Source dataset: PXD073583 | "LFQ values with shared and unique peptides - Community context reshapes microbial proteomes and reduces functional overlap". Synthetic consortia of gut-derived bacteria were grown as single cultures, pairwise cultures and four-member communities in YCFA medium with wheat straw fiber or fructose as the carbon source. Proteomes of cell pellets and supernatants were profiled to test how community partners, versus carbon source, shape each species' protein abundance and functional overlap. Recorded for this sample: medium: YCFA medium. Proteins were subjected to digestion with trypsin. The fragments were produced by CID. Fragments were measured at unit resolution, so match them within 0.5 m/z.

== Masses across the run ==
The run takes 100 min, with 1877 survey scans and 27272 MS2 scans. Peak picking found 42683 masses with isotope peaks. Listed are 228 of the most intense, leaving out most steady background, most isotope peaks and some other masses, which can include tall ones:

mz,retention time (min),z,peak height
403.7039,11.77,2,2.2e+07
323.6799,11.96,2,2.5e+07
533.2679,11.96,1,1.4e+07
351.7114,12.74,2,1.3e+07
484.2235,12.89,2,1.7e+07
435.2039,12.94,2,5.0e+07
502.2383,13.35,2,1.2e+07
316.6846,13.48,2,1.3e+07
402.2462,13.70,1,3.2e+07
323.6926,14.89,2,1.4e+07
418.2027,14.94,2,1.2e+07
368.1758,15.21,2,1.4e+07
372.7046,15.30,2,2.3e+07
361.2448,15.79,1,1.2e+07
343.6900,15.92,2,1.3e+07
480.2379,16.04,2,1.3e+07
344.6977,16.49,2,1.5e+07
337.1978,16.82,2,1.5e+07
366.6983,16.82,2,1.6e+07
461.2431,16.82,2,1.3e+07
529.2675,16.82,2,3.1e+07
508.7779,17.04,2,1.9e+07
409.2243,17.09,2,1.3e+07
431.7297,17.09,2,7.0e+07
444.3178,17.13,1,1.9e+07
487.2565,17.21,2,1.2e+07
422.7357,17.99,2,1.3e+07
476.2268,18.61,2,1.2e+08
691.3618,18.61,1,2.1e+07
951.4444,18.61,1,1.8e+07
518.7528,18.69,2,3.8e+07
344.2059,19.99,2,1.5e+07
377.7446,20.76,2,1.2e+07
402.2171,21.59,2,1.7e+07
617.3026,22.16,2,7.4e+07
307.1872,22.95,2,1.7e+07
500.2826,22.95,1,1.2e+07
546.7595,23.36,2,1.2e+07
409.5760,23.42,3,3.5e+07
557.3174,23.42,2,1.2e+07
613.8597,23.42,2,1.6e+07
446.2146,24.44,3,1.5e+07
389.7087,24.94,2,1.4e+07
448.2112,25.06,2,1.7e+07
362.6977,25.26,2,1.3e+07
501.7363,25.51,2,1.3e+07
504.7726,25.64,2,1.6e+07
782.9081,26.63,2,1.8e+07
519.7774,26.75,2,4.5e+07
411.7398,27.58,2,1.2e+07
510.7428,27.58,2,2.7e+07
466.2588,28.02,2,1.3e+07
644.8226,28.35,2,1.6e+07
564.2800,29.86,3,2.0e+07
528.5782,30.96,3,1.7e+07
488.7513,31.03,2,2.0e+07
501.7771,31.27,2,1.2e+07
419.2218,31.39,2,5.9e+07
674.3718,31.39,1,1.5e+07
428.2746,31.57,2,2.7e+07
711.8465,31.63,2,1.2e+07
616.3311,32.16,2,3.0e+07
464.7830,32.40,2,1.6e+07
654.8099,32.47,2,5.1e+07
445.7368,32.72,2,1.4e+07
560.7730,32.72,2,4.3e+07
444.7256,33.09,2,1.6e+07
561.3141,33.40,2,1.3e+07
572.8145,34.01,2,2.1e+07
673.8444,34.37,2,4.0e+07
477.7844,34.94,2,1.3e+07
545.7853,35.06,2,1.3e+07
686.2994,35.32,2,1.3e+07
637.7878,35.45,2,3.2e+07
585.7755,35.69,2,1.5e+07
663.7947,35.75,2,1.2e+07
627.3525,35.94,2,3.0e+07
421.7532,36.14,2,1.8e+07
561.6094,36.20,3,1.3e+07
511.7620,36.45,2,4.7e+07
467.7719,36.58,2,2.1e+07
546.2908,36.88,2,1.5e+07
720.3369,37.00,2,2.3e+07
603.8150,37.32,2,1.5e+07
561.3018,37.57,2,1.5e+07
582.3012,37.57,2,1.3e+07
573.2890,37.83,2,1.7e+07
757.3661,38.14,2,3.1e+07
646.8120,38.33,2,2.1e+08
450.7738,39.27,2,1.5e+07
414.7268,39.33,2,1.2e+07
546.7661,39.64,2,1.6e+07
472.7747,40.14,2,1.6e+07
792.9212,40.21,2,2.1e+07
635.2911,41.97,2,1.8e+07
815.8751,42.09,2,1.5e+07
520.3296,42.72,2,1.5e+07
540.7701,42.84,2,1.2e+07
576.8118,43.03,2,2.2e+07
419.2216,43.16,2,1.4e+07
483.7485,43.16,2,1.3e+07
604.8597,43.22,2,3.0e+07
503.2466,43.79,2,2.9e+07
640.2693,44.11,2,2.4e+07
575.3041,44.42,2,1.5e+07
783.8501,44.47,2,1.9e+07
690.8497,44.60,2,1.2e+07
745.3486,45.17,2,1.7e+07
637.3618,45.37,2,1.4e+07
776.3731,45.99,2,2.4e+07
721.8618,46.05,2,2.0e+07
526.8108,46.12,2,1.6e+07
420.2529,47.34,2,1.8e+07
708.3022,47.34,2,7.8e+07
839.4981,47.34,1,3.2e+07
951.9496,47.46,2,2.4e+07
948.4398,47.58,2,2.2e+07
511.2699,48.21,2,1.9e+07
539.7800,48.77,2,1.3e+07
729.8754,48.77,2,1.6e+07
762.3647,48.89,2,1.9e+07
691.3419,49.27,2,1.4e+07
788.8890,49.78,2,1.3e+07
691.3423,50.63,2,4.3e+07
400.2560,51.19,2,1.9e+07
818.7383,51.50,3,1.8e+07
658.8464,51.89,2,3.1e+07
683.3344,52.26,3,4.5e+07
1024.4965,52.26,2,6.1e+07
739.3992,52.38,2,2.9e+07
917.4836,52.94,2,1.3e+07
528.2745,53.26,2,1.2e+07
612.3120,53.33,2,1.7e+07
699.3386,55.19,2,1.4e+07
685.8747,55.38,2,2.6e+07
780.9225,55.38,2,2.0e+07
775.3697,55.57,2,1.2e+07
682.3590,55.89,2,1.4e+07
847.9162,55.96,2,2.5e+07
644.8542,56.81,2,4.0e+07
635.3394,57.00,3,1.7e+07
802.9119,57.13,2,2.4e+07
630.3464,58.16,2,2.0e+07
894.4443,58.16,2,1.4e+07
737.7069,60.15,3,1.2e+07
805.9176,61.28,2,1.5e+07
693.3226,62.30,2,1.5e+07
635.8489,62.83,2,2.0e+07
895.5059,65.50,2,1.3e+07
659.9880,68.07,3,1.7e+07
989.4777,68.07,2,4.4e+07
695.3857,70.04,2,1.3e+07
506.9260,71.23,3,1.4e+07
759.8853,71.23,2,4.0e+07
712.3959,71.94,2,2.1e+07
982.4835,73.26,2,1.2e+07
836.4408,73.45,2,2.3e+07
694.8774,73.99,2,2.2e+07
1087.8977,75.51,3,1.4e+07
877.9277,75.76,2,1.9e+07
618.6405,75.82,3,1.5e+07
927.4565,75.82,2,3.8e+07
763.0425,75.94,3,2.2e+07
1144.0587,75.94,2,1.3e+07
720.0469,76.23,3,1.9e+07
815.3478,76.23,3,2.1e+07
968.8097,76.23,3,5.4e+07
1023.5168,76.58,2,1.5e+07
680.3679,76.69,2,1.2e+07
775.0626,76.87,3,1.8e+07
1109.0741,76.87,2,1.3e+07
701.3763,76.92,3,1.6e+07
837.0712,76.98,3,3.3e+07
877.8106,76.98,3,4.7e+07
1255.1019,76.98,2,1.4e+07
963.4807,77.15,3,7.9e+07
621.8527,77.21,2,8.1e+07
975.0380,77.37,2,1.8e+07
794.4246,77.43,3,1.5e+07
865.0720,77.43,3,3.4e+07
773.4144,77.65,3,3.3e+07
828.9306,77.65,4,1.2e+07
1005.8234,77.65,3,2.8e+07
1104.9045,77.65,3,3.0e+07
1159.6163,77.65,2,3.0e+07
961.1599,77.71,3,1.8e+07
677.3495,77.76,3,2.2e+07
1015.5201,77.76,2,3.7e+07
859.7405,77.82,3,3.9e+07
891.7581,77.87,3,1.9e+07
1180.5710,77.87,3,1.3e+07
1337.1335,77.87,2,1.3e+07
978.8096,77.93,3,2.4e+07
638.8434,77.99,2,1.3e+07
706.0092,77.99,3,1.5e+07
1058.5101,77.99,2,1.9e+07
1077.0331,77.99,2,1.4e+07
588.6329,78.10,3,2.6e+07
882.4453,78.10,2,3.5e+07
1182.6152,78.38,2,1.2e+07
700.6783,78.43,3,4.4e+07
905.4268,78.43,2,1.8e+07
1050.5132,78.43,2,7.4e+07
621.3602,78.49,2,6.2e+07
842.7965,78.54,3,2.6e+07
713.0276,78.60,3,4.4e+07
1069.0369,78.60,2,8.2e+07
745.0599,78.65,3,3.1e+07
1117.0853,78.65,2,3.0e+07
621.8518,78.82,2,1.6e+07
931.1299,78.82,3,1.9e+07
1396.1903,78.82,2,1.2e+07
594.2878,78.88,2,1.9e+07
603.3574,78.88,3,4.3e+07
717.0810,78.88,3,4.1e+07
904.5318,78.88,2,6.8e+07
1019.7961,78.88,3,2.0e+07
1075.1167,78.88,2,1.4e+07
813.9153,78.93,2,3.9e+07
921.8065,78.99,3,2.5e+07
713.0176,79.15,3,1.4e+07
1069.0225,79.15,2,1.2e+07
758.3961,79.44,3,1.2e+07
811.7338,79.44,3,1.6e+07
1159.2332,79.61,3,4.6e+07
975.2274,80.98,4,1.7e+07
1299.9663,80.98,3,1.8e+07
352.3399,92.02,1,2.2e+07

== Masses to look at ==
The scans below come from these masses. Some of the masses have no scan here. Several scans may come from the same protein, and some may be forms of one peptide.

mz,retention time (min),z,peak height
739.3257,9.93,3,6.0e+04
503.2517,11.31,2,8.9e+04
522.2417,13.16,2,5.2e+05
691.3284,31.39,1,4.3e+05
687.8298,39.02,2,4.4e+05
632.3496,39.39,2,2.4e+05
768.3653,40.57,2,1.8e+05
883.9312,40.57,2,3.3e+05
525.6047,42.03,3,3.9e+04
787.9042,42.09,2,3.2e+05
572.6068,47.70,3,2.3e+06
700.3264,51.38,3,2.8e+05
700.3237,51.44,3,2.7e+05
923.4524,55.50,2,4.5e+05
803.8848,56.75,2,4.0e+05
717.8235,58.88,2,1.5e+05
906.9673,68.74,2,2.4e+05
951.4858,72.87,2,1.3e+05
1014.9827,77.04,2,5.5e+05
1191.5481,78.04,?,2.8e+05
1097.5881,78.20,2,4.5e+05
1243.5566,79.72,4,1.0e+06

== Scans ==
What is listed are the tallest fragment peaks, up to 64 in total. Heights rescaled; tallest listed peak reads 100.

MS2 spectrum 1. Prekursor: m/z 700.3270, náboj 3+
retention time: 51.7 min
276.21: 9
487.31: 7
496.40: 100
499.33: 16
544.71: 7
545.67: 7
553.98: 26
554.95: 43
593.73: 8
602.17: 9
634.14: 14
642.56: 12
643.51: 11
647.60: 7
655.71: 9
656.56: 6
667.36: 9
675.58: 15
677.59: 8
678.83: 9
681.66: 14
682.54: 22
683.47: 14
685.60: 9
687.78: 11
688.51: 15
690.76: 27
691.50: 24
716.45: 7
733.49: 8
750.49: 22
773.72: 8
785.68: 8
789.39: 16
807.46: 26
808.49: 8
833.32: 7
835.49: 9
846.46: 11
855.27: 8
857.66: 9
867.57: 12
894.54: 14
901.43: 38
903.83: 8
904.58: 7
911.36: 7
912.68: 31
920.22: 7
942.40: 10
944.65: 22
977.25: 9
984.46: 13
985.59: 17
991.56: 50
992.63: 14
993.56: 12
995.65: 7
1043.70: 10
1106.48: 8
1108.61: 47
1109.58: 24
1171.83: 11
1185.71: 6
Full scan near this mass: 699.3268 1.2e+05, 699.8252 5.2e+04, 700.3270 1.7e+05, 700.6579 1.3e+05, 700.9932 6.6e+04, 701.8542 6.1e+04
Identified fragments:
- 496.40: y9++
- 991.56: y9
- 1108.61: b10
- 554.95: b10++
- 912.68: b17++
- 807.46: y7
- 553.98: y10++
- 1109.58: b10 iso1
- 750.49: y6
- 789.39: b7
- 675.58: b13++
- 894.54: y8
- 992.63: y9 iso1
- 846.46: b8
- 977.25: b18++
- 276.21: y2
- 773.72: b15++
- 855.27: b16++
- 733.49: y6-NH3
- 1106.48: y10
- 808.49: y7 iso1
- 487.31: y9-H2O++
Hits:
#1 LKDDGPYGFDPSGPVYDEK (0.99)

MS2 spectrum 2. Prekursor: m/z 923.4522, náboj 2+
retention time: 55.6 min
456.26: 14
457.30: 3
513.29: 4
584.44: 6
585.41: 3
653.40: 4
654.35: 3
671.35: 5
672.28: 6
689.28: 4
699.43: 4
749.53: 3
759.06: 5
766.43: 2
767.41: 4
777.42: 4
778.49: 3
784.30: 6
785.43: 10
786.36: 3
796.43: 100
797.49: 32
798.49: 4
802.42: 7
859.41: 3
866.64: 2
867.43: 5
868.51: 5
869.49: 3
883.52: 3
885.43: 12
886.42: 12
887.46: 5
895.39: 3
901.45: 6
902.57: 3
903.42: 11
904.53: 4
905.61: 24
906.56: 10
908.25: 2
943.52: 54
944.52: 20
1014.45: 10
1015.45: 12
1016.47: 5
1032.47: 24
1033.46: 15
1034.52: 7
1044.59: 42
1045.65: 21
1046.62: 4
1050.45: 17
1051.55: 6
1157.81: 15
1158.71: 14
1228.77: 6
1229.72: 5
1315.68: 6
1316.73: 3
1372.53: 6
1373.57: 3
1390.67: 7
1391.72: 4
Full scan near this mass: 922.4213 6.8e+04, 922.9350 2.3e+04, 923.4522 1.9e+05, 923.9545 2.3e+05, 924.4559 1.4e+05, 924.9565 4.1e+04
Identified fragments:
- 796.43: y8
- 943.52: y9
- 1044.59: y10
- 797.49: y8 iso1
- 1032.47: b10-H2O
- 1045.65: y10 iso1
- 944.52: y9 iso1
- 1050.45: b10
- 1157.81: y11
- 1158.71: y11 iso1
- 456.26: y4
- 885.43: b9-H2O
- 903.42: b9
- 785.43: b8-NH3
- 1390.67: b14
- 802.42: b8
- 1051.55: b10 iso1
- 584.44: y6
- 1315.68: y13
- 672.28: b7-NH3
- 1228.77: y12
- 784.30: b8-H2O
- 671.35: b7-H2O
- 759.06: y15++
- 1229.72: y12 iso1
- 1391.72: b14 iso1
- 513.29: b5-H2O
- 904.53: b9 iso1
- 689.28: b7
- 699.43: y7
- 786.36: b8-NH3 iso1
- 585.41: y6 iso1
- 457.30: y4 iso1
- 1316.73: y13 iso1
Hits:
#1 EAENSSALTFPDGAPIAR (0.99)

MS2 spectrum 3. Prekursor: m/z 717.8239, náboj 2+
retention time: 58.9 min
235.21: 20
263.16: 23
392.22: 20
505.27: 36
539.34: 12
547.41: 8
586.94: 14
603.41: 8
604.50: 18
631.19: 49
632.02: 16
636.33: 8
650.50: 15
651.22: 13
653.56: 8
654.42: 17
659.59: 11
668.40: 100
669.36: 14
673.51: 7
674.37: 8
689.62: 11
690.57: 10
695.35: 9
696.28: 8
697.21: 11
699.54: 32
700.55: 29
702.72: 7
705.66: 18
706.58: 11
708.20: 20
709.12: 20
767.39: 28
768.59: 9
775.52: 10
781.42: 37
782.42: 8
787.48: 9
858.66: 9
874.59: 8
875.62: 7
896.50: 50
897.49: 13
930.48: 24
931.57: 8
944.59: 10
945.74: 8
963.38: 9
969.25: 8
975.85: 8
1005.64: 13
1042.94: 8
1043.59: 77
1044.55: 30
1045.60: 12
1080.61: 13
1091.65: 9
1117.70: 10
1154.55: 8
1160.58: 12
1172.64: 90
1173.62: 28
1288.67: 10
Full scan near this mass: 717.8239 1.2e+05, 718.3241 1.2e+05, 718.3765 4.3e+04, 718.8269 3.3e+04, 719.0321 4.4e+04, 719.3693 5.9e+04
Identified fragments:
- 668.40: y5
- 1172.64: y9
- 1043.59: y8
- 896.50: y7
- 781.42: y6
- 505.27: y4
- 1044.55: y8 iso1
- 1173.62: y9 iso1
- 767.39: b6
- 930.48: b7
- 263.16: b2
- 709.12: p-H2O++
- 392.22: b3
- 235.21: a2
- 654.42: b5
- 586.94: y9++
- 669.36: y5 iso1
- 897.49: y7 iso1
- 539.34: b4
- 1160.58: b9
- 1288.67: b10
- 768.59: b6 iso1
- 782.42: y6 iso1
- 1154.55: y9-H2O
- 636.33: b5-H2O
- 931.57: b7 iso1
Hits:
#1 VYEFDLYDDQK (0.99)

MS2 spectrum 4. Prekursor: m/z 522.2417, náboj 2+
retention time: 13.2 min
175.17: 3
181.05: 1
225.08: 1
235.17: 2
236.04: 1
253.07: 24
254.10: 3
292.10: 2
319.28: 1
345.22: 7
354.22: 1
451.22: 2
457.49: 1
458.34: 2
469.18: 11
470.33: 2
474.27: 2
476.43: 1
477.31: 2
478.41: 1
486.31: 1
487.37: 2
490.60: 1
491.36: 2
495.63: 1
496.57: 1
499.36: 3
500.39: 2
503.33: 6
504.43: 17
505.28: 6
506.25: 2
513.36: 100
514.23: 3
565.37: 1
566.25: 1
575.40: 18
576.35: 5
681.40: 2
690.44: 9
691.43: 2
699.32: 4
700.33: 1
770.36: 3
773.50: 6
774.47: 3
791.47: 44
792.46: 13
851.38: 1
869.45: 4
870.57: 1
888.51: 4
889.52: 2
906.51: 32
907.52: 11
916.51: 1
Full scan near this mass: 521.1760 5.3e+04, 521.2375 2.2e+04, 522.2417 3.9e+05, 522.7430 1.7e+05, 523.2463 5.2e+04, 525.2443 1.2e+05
Identified fragments:
- 513.36: p-H2O++
- 791.47: y7
- 906.51: y8
- 253.07: b2
- 575.40: y5
- 792.46: y7 iso1
- 469.18: b4
- 907.52: y8 iso1
- 690.44: y6
- 345.22: y3
- 773.50: y7-H2O
- 576.35: y5 iso1
- 699.32: b6
- 869.45: b8
- 888.51: y8-H2O
- 770.36: b7
- 175.17: y1
- 691.43: y6 iso1
- 235.17: b2-H2O
- 474.27: y4
- 470.33: b4 iso1
- 870.57: b8 iso1
- 700.33: b6 iso1
Hits:
#1 HDTDTEAVR (0.99)

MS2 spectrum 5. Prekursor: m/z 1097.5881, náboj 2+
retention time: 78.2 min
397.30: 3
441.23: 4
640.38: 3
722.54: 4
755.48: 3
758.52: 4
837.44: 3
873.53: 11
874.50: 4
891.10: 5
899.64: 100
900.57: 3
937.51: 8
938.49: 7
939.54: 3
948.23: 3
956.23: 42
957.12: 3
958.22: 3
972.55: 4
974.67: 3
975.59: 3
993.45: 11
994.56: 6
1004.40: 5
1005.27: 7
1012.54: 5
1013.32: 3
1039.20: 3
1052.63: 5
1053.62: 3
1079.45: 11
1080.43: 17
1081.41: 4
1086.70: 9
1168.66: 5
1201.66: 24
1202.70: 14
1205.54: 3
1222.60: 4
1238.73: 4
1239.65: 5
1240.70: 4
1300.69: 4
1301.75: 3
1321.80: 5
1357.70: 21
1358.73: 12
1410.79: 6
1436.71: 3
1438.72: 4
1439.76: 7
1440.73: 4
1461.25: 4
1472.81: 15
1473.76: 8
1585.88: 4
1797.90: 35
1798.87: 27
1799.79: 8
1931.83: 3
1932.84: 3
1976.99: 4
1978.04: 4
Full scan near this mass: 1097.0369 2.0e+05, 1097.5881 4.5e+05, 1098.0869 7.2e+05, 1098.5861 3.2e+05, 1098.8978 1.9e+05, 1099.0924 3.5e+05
Identified fragments:
- 899.64: y17++
- 956.23: y18++
- 1797.90: y17
- 1798.87: y17 iso1
- 1201.66: y11
- 1357.70: y13
- 1472.81: y14
- 1202.70: y11 iso1
- 1358.73: y13 iso1
- 873.53: y8
- 993.45: b10
- 1086.70: y10
- 1473.76: y14 iso1
- 994.56: b10 iso1
- 1321.80: b13
- 1012.54: y19++
- 972.55: y9
- 1976.99: b19
- 1222.60: b12
- 874.50: y8 iso1
- 1978.04: b19 iso1
- 1300.69: y12
- 1585.88: y15
- 722.54: b7
- 758.52: y7
- 1436.71: b14
- 837.44: b8
- 1301.75: y12 iso1
- 397.30: b4
Hits:
#1 GLLLPDLDGVDNVDDQIAIAK (0.99)

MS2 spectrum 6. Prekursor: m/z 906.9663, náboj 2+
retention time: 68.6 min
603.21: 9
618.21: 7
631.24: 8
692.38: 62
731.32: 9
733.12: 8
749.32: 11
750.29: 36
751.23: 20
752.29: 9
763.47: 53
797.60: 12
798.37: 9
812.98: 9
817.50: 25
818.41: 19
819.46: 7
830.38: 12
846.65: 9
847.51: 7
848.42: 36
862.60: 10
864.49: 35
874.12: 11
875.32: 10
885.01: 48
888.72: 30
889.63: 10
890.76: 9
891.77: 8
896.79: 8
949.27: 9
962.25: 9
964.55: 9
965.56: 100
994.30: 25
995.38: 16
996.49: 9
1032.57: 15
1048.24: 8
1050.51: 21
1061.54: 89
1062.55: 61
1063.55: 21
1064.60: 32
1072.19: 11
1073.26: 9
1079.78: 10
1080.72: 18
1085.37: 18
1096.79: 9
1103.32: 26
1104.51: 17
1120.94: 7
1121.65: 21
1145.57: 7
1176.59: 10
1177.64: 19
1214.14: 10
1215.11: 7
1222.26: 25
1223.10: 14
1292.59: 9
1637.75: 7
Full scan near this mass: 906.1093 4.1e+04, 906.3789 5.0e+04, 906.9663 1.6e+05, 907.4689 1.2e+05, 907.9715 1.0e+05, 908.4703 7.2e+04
Identified fragments:
- 965.56: y9
- 692.38: y6
- 763.47: y7
- 848.42: b7
- 864.49: y8
- 1064.60: y10
- 1121.65: b10
- 1050.51: b9
- 1177.64: y11
- 1032.57: b9-H2O
- 830.38: b7-H2O
- 749.32: b6
- 1292.59: y12
- 731.32: b6-H2O
- 618.21: b5-H2O
Hits:
#1 EYDLDLVTTAPSVVYK (0.90)

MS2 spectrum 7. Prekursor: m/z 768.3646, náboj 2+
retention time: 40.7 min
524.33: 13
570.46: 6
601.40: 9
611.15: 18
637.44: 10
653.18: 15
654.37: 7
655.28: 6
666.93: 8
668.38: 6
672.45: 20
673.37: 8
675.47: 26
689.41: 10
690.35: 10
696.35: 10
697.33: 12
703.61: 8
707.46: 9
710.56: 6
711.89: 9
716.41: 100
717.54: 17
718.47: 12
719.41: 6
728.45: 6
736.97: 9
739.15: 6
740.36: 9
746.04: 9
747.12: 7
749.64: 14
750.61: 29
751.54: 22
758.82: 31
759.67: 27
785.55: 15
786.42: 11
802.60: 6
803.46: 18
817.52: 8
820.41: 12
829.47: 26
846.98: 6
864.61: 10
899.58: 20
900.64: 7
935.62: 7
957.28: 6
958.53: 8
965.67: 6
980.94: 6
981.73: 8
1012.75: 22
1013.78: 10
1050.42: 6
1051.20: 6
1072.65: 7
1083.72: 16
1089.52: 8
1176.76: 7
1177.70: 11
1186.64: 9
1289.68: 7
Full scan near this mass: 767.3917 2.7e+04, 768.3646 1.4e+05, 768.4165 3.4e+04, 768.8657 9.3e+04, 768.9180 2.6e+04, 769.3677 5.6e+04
Identified fragments:
- 716.41: y6
- 829.47: y7
- 675.47: y11++
- 899.58: b8-H2O
- 803.46: b7-NH3
- 717.54: y6 iso1
- 820.41: b7
- 689.41: b6-H2O
- 707.46: b6
- 1186.64: y10
- 601.40: y5-H2O
- 958.53: y8
- 900.64: b8-H2O iso1
- 1072.65: y9
- 802.60: b7-H2O
Hits:
#1 SVYNNEIPDEVEK (0.99)

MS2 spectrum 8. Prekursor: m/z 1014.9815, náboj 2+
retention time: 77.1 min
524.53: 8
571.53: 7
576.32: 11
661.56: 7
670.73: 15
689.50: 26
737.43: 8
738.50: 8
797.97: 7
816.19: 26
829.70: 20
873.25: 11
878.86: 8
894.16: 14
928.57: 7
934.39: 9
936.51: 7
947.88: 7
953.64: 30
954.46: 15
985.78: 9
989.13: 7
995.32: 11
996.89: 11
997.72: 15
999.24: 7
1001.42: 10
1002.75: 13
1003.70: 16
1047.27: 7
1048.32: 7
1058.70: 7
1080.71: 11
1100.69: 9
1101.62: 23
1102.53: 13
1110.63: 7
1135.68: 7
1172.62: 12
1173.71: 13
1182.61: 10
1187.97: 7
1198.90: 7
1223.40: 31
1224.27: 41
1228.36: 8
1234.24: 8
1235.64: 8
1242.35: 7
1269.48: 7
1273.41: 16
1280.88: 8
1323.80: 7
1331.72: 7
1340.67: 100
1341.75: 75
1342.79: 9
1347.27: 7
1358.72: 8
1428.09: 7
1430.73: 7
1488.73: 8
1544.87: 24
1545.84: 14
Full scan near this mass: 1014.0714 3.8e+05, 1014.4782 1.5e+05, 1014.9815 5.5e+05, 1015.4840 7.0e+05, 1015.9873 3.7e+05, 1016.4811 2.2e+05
Identified fragments:
- 1340.67: y12
- 1341.75: y12 iso1
- 689.50: b6
- 1544.87: y14
- 1101.62: y9
- 829.70: y15++ or a8
- 1545.84: y14 iso1
- 894.16: y16++
- 1102.53: y9 iso1
- 1172.62: y10
- 524.53: b5-H2O
- 928.57: b9
- 661.56: a6
- 1323.80: y12-NH3
Hits:
#1 EIEIGFPAASDTEFEFAR (0.90)

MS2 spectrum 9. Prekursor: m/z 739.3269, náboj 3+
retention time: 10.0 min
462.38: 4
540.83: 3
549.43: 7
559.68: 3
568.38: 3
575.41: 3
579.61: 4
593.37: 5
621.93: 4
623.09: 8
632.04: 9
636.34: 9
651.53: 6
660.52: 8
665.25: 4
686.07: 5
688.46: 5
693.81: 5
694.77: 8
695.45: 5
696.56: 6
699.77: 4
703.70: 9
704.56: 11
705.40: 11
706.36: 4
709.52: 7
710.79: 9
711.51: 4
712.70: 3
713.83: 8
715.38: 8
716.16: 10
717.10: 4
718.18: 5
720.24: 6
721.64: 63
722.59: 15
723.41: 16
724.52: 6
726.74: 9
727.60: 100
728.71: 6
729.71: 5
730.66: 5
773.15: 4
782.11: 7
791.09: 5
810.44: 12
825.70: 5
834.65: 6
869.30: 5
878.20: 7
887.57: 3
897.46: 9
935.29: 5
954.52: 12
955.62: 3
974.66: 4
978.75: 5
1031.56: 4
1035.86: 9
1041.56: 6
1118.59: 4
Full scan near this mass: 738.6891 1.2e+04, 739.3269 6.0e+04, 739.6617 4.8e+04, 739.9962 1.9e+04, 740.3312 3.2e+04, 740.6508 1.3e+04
Identified fragments:
- 723.41: y7
- 954.52: y10
- 810.44: y8
- 705.40: y7-H2O
- 632.04: b14++
- 636.34: y6
- 703.70: b16++
- 897.46: y9
- 623.09: b14-H2O++
- 549.43: y5
- 1041.56: y11
- 724.52: y7 iso1
- 593.37: y13++
- 974.66: b10
- 1031.56: b11
- 621.93: y14++
- 1118.59: b12
- 462.38: y4
- 887.57: b9
- 955.62: y10 iso1
Hits:
#1 KAAQEASNSSGSGSGSSSSSNSNK (0.99)

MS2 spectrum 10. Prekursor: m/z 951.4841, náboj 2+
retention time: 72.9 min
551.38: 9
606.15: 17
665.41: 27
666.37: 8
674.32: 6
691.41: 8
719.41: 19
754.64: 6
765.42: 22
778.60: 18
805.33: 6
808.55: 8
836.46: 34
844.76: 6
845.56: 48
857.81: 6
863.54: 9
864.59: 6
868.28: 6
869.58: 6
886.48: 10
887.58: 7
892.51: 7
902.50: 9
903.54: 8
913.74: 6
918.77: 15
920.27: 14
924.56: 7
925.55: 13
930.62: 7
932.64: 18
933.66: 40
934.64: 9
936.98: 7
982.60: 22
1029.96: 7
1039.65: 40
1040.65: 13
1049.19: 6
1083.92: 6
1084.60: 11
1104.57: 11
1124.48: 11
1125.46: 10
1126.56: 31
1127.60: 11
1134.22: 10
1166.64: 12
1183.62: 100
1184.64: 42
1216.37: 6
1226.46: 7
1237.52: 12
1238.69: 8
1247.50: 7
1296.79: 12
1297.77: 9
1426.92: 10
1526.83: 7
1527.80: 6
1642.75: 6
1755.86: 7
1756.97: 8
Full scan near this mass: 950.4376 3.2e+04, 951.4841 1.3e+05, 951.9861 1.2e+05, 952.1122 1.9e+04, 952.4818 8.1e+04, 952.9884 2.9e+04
Identified fragments:
- 1183.62: y12
- 845.56: y16++ or b8-H2O
- 1184.64: y12 iso1
- 1039.65: y10
- 836.46: y16-H2O++
- 1126.56: y11
- 665.41: y6
- 982.60: y9
- 719.41: b6
- 778.60: y7
- 606.15: b5
- 920.27: b9
- 1040.65: y10 iso1
- 925.55: y8
- 1237.52: b12
- 1296.79: y13
- 1166.64: y12-NH3
- 1124.48: b11
- 1127.60: y11 iso1
- 863.54: b8
- 902.50: b9-H2O
- 551.38: y5
- 1297.77: y13 iso1
- 691.41: a6
- 666.37: y6 iso1
- 1756.97: b17 iso1
- 1238.69: b12 iso1
- 1526.83: y15
- 892.51: a9
- 1755.86: b17
- 1642.75: b16
- 1527.80: y15 iso1
- 864.59: b8 iso1
Hits:
#1 VIYDDIGSGGFINSGFIK (0.99)

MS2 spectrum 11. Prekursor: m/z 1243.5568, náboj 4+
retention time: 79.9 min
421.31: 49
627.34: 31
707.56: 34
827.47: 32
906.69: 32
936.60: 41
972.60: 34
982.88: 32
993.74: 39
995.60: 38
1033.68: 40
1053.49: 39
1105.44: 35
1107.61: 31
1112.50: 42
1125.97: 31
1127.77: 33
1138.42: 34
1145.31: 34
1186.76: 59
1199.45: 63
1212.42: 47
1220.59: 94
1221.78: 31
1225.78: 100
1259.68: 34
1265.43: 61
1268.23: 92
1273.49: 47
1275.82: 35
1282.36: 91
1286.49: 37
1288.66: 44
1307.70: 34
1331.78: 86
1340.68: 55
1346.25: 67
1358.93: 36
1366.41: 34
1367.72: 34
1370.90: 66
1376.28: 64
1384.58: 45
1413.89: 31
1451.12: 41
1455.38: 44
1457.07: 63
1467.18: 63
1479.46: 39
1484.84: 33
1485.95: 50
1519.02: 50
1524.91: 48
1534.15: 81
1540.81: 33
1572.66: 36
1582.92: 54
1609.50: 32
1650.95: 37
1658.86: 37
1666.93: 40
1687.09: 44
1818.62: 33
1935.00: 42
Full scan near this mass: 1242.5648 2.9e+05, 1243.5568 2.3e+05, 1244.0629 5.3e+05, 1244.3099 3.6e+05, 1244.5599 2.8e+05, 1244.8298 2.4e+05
Identified fragments: no assignments
Hits: no confident match

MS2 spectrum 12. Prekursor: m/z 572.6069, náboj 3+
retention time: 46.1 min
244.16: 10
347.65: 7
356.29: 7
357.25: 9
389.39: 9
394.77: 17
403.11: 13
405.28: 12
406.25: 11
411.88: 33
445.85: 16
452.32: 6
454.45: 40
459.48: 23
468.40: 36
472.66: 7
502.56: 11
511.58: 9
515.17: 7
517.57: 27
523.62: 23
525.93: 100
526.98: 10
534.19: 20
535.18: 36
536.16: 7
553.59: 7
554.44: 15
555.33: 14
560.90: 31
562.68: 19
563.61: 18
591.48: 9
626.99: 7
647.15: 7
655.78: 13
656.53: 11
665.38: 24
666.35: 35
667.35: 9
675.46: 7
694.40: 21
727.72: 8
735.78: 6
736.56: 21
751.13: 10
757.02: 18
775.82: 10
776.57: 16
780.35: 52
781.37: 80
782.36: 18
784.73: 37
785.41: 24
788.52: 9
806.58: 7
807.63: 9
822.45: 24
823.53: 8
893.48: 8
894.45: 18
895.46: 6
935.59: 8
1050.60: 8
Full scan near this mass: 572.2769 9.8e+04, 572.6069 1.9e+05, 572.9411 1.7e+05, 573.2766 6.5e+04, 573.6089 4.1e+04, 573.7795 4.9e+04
Identified fragments: no assignments
Hits: not identified

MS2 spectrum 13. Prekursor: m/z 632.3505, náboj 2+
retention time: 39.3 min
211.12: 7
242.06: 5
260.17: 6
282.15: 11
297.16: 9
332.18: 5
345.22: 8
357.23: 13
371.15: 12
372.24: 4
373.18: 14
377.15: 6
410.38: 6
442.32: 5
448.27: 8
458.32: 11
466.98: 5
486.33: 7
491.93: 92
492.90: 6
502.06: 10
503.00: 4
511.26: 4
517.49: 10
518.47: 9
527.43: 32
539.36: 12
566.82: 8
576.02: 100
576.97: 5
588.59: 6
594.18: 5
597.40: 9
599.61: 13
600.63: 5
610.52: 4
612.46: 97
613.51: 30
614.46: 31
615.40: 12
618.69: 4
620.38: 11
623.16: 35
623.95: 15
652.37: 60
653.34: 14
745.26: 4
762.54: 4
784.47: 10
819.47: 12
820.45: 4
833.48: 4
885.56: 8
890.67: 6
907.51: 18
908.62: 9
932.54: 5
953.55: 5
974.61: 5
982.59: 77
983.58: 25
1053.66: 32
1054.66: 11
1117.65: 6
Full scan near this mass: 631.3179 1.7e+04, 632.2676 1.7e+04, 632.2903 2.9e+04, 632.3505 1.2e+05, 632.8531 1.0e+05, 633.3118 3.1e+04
Identified fragments:
- 576.02: y12++
- 612.46: y6
- 491.93: y10++
- 982.59: y10
- 652.37: b7
- 623.16: p-H2O++
- 527.43: y11++
- 1053.66: y11
- 613.51: y6 iso1
- 983.58: y10 iso1
- 907.51: b10
- 653.34: b7 iso1
- 357.23: y3
- 1054.66: y11 iso1
- 282.15: b3
- 784.47: y8
- 908.62: b10 iso1
- 885.56: y9
- 211.12: b2
- 260.17: y2
- 1117.65: b12
- 410.38: y4-H2O
Hits:
#1 IPAPTGDPSAPLK (0.99)

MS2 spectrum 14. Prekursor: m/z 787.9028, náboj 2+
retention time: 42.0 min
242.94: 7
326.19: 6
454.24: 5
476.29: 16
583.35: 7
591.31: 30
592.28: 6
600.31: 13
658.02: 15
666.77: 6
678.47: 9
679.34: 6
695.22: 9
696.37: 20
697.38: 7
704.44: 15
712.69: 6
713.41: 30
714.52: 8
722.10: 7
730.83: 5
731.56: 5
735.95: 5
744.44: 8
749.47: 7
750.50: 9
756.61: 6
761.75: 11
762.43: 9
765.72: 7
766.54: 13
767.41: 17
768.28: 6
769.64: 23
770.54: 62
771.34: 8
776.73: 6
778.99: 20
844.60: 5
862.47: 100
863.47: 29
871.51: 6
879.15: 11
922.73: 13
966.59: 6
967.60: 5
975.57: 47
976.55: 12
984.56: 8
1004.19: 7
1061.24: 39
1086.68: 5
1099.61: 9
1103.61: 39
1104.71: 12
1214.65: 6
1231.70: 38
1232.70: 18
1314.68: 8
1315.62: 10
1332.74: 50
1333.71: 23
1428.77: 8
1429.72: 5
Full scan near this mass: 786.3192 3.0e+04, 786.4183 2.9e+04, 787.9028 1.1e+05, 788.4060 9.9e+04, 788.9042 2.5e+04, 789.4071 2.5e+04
Identified fragments:
- 862.47: y8
- 1332.74: y12
- 975.57: y9
- 1103.61: y10
- 1231.70: y11
- 591.31: y5
- 713.41: b6
- 863.47: y8 iso1
- 1333.71: y12 iso1
- 696.37: b6-NH3
- 778.99: p-H2O++
- 1232.70: y11 iso1
- 767.41: b7-NH3
- 476.29: y4
- 658.02: y12-H2O++
- 704.44: y6
- 600.31: b5
- 1104.71: y10 iso1
- 976.55: y9 iso1
- 1315.62: b12
- 1099.61: b10
- 984.56: b9
- 714.52: b6 iso1
- 1314.68: y12-H2O
- 1428.77: b13
- 583.35: b5-NH3
- 697.38: b6-NH3 iso1
- 592.28: y5 iso1
- 1214.65: y11-NH3
- 326.19: b3-H2O
- 871.51: b8
- 966.59: b9-H2O
- 768.28: b7-NH3 iso1
- 1429.72: b13 iso1
- 730.83: y13++
- 844.60: y8-H2O
- 454.24: b4-H2O
- 1086.68: y10-NH3
Hits:
#1 NQTQQIASLDSEIK (0.99)

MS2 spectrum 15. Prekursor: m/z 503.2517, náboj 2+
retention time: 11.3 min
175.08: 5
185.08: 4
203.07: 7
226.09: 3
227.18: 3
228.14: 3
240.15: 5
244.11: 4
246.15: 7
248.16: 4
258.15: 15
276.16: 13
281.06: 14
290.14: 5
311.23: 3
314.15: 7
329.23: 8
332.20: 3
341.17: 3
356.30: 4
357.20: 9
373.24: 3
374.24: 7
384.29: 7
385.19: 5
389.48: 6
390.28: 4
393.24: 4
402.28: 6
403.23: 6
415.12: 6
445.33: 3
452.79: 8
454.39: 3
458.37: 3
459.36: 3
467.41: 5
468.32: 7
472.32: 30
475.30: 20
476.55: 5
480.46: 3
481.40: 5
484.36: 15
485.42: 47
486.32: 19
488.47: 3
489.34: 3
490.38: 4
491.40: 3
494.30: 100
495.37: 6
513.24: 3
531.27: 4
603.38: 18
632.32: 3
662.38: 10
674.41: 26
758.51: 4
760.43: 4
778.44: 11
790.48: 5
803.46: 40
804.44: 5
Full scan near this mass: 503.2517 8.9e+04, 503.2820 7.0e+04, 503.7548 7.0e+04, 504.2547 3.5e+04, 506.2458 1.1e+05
Identified fragments:
- 494.30: p-H2O++
- 803.46: y7
- 674.41: y6
- 475.30: y4
- 603.38: y5
- 357.20: y3-NH3
- 374.24: y3
- 203.07: b2
- 314.15: b3-H2O
- 246.15: y2
- 403.23: b4
- 804.44: y7 iso1
- 531.27: b5
- 760.43: b7
- 185.08: b2-H2O
- 228.14: y2-H2O
- 513.24: b5-H2O
- 632.32: b6
- 332.20: b3
Hits:
#1 TTEAQTQAR (0.99)

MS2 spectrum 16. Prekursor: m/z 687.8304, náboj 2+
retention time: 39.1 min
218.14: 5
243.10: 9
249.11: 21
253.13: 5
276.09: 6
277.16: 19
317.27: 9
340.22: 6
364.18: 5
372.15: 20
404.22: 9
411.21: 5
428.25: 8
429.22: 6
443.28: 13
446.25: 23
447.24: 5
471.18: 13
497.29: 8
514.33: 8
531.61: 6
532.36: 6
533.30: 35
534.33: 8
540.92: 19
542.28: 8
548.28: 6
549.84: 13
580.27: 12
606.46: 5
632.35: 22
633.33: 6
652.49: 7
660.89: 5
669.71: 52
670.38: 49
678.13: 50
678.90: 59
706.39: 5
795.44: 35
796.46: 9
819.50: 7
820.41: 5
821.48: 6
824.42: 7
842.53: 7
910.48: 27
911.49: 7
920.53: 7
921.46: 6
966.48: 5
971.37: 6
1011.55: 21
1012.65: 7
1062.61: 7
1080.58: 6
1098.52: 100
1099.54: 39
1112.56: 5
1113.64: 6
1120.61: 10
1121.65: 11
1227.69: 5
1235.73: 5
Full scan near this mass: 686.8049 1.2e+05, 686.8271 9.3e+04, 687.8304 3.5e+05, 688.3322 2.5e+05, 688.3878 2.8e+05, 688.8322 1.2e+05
Identified fragments:
- 1098.52: y9
- 678.90: p-H2O++
- 533.30: y4
- 795.44: y6
- 910.48: y7
- 632.35: y5
- 249.11: a2
- 1011.55: y8
- 540.92: y9-H2O++
- 277.16: b2
- 549.84: y9++
- 580.27: b5
- 404.22: y3
- 796.46: y6 iso1
- 497.29: y8-H2O++
- 534.33: y4 iso1
- 911.49: y7 iso1
- 842.53: b7
- 824.42: b7-H2O
- 1012.65: y8 iso1
- 633.33: y5 iso1
- 276.09: y2
- 971.37: b8
- 1080.58: y9-H2O
- 606.46: y10++
- 364.18: b3
Hits:
#1 YLSTDYVEQTR (0.99)

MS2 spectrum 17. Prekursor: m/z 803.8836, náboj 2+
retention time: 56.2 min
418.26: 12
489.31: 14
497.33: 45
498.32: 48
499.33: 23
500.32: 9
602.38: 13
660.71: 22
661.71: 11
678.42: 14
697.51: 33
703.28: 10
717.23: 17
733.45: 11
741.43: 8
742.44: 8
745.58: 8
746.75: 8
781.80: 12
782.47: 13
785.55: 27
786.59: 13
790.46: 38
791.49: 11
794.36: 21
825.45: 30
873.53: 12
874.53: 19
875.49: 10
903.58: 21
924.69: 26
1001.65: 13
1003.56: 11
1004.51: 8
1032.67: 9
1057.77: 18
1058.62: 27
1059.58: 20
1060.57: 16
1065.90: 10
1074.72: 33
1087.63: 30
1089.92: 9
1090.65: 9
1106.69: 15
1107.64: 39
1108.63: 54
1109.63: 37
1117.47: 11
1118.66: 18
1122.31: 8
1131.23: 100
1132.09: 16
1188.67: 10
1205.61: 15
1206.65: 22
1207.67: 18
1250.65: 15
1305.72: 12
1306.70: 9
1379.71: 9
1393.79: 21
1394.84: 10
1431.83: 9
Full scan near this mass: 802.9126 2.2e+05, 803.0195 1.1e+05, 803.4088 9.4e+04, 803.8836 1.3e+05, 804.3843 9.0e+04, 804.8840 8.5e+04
Identified fragments:
- 790.46: y8
- 903.58: y9
- 794.36: p-H2O++
- 489.31: y5
- 602.38: y6
- 418.26: y4
- 873.53: b10
- 1305.72: y13
- 733.45: y7
- 1117.47: b12
- 791.49: y8 iso1
- 1188.67: b13
- 703.28: b8
- 1032.67: y10
- 1431.83: b16
- 1306.70: y13 iso1
Hits:
#1 GSGVSDAELGMLAGADR as its M+1 isotope (0.90)

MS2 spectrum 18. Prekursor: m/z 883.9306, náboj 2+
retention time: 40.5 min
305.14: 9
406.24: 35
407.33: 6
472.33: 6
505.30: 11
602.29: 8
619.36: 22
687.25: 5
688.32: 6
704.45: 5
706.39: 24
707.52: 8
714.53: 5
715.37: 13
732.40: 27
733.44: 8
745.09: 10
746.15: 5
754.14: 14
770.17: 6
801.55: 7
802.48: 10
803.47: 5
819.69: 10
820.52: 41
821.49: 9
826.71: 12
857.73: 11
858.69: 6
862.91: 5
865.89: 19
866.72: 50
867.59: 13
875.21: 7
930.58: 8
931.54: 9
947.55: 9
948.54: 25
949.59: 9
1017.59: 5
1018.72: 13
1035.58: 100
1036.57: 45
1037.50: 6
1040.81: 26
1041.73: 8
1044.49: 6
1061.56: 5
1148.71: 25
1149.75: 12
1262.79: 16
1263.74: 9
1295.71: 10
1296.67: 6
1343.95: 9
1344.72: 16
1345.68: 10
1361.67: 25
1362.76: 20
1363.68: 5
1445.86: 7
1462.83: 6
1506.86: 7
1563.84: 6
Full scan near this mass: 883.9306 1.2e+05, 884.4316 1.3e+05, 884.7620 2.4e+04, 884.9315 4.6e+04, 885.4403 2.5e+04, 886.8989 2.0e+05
Identified fragments: no assignments
Hits: not identified

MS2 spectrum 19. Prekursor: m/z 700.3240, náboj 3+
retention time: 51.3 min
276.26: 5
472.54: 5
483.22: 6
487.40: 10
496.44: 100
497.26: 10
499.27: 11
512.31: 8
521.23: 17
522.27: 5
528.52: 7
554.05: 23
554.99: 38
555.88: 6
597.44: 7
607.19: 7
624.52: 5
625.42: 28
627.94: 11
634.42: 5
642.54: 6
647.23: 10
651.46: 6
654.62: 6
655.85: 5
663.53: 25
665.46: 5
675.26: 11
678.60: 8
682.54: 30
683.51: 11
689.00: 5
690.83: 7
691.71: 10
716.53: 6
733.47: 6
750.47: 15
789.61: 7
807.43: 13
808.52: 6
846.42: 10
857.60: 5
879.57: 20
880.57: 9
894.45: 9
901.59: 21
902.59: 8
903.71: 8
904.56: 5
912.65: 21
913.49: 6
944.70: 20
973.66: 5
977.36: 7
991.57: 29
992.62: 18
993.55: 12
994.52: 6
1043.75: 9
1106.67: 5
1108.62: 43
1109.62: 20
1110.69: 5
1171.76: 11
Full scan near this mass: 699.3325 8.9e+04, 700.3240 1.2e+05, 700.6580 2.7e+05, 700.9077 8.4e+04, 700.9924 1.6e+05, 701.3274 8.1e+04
Same precursor as scan 1 and at about the same time. Recurring here: scan 1's y2, y6, y7, y8, y9, y9++, y10 and y10++.
Identified fragments:
- 496.44: y9++
- 1108.62: b10
- 554.99: b10++
- 991.57: y9
- 554.05: y10++
- 912.65: b17++
- 1109.62: b10 iso1
- 992.62: y9 iso1
- 750.47: y6
- 807.43: y7
- 675.26: b13++
- 846.42: b8
- 487.40: y9-H2O++
- 894.45: y8
- 512.31: b5-NH3
- 808.52: y7 iso1
- 733.47: y6-NH3
- 276.26: y2
- 1106.67: y10
Hits:
#1 LKDDGPYGFDPSGPVYDEK (0.99)

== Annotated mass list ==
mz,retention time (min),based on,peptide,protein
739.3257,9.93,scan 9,KAAQEASNSSGSGSGSSSSSNSNK,"Cell wall-associated hydrolase, NlpC family (A0A1M6A0W0)"
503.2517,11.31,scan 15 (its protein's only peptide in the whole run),TTEAQTQAR,histidine kinase (A0A1M5ZMB0) (rests on one peptide)
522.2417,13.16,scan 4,HDTDTEAVR,"Polymer biosynthesis protein, WecB/TagA/CpsF family (A0A1M6A9I8)"
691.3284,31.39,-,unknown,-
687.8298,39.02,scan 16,YLSTDYVEQTR,lepA
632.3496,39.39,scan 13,IPAPTGDPSAPLK,lepA
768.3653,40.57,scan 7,SVYNNEIPDEVEK,sbcD
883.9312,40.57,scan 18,unknown,-
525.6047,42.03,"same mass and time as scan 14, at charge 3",NQTQQIASLDSEIK,"Cell wall-associated hydrolase, NlpC family (A0A1M6A0W0)"
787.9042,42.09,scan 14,NQTQQIASLDSEIK,"Cell wall-associated hydrolase, NlpC family (A0A1M6A0W0)"
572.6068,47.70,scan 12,unknown,-
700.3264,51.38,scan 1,LKDDGPYGFDPSGPVYDEK,"Uncharacterized protein, PH0010 family/AmmeMemoRadiSam system protein A/AmmeMemoRadiSam system protein B (A0A1M5ZLN6)"
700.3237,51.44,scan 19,LKDDGPYGFDPSGPVYDEK,"Uncharacterized protein, PH0010 family/AmmeMemoRadiSam system protein A/AmmeMemoRadiSam system protein B (A0A1M5ZLN6)"
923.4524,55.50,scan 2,EAENSSALTFPDGAPIAR,"Polymer biosynthesis protein, WecB/TagA/CpsF family (A0A1M6A9I8)"
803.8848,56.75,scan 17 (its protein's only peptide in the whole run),GSGVSDAELGMLAGADR as its M+1 isotope,leuA (rests on one peptide)
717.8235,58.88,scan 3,VYEFDLYDDQK,sbcD
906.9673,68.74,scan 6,EYDLDLVTTAPSVVYK,lepA
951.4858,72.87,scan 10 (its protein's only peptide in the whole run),VIYDDIGSGGFINSGFIK,Cardiolipin synthase (A0A1M5PJY1) (rests on one peptide)
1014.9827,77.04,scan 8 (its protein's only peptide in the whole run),EIEIGFPAASDTEFEFAR,leuA (rests on one peptide)
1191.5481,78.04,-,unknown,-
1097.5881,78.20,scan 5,GLLLPDLDGVDNVDDQIAIAK,"Uncharacterized protein, PH0010 family/AmmeMemoRadiSam system protein A/AmmeMemoRadiSam system protein B (A0A1M5ZLN6)"
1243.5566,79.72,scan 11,unknown,-

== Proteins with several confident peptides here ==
- Scans 1, 5 and 19: 2 peptides of Uncharacterized protein, PH0010 family/AmmeMemoRadiSam system protein A/AmmeMemoRadiSam system protein B (SAMN02745229_02423, A0A1M5ZLN6, Butyrivibrio fibrisolvens). These scans cover residues 181-199 and 419-439 of its 461 residues.
- Scans 2 and 4: 2 peptides of Polymer biosynthesis protein, WecB/TagA/CpsF family (SAMN02745229_02915, A0A1M6A9I8, Butyrivibrio fibrisolvens). These scans cover residues 318-335 and 339-347 of its 511 residues.
- Scans 3 and 7: 2 peptides of Nuclease SbcCD subunit D (sbcD, A0A1M6BM23, Butyrivibrio fibrisolvens). These scans cover residues 15-25 and 377-389 of its 428 residues.
- Scans 6, 13 and 16: 3 peptides of Elongation factor 4 (lepA, A0A1M5SYV8, Butyrivibrio fibrisolvens). These scans cover residues 185-197, 364-379 and 435-445 of its 605 residues.
- Scans 8 and 17: 2 peptides of 2-isopropylmalate synthase (leuA, A0A1M5YGL3, Butyrivibrio fibrisolvens). These scans cover residues 68-85 and 249-265 of its 665 residues.
- Scans 9 and 14: 2 peptides of Cell wall-associated hydrolase, NlpC family (SAMN02745229_02860, A0A1M6A0W0, Butyrivibrio fibrisolvens). These scans cover residues 240-253 and 272-295 of its 415 residues.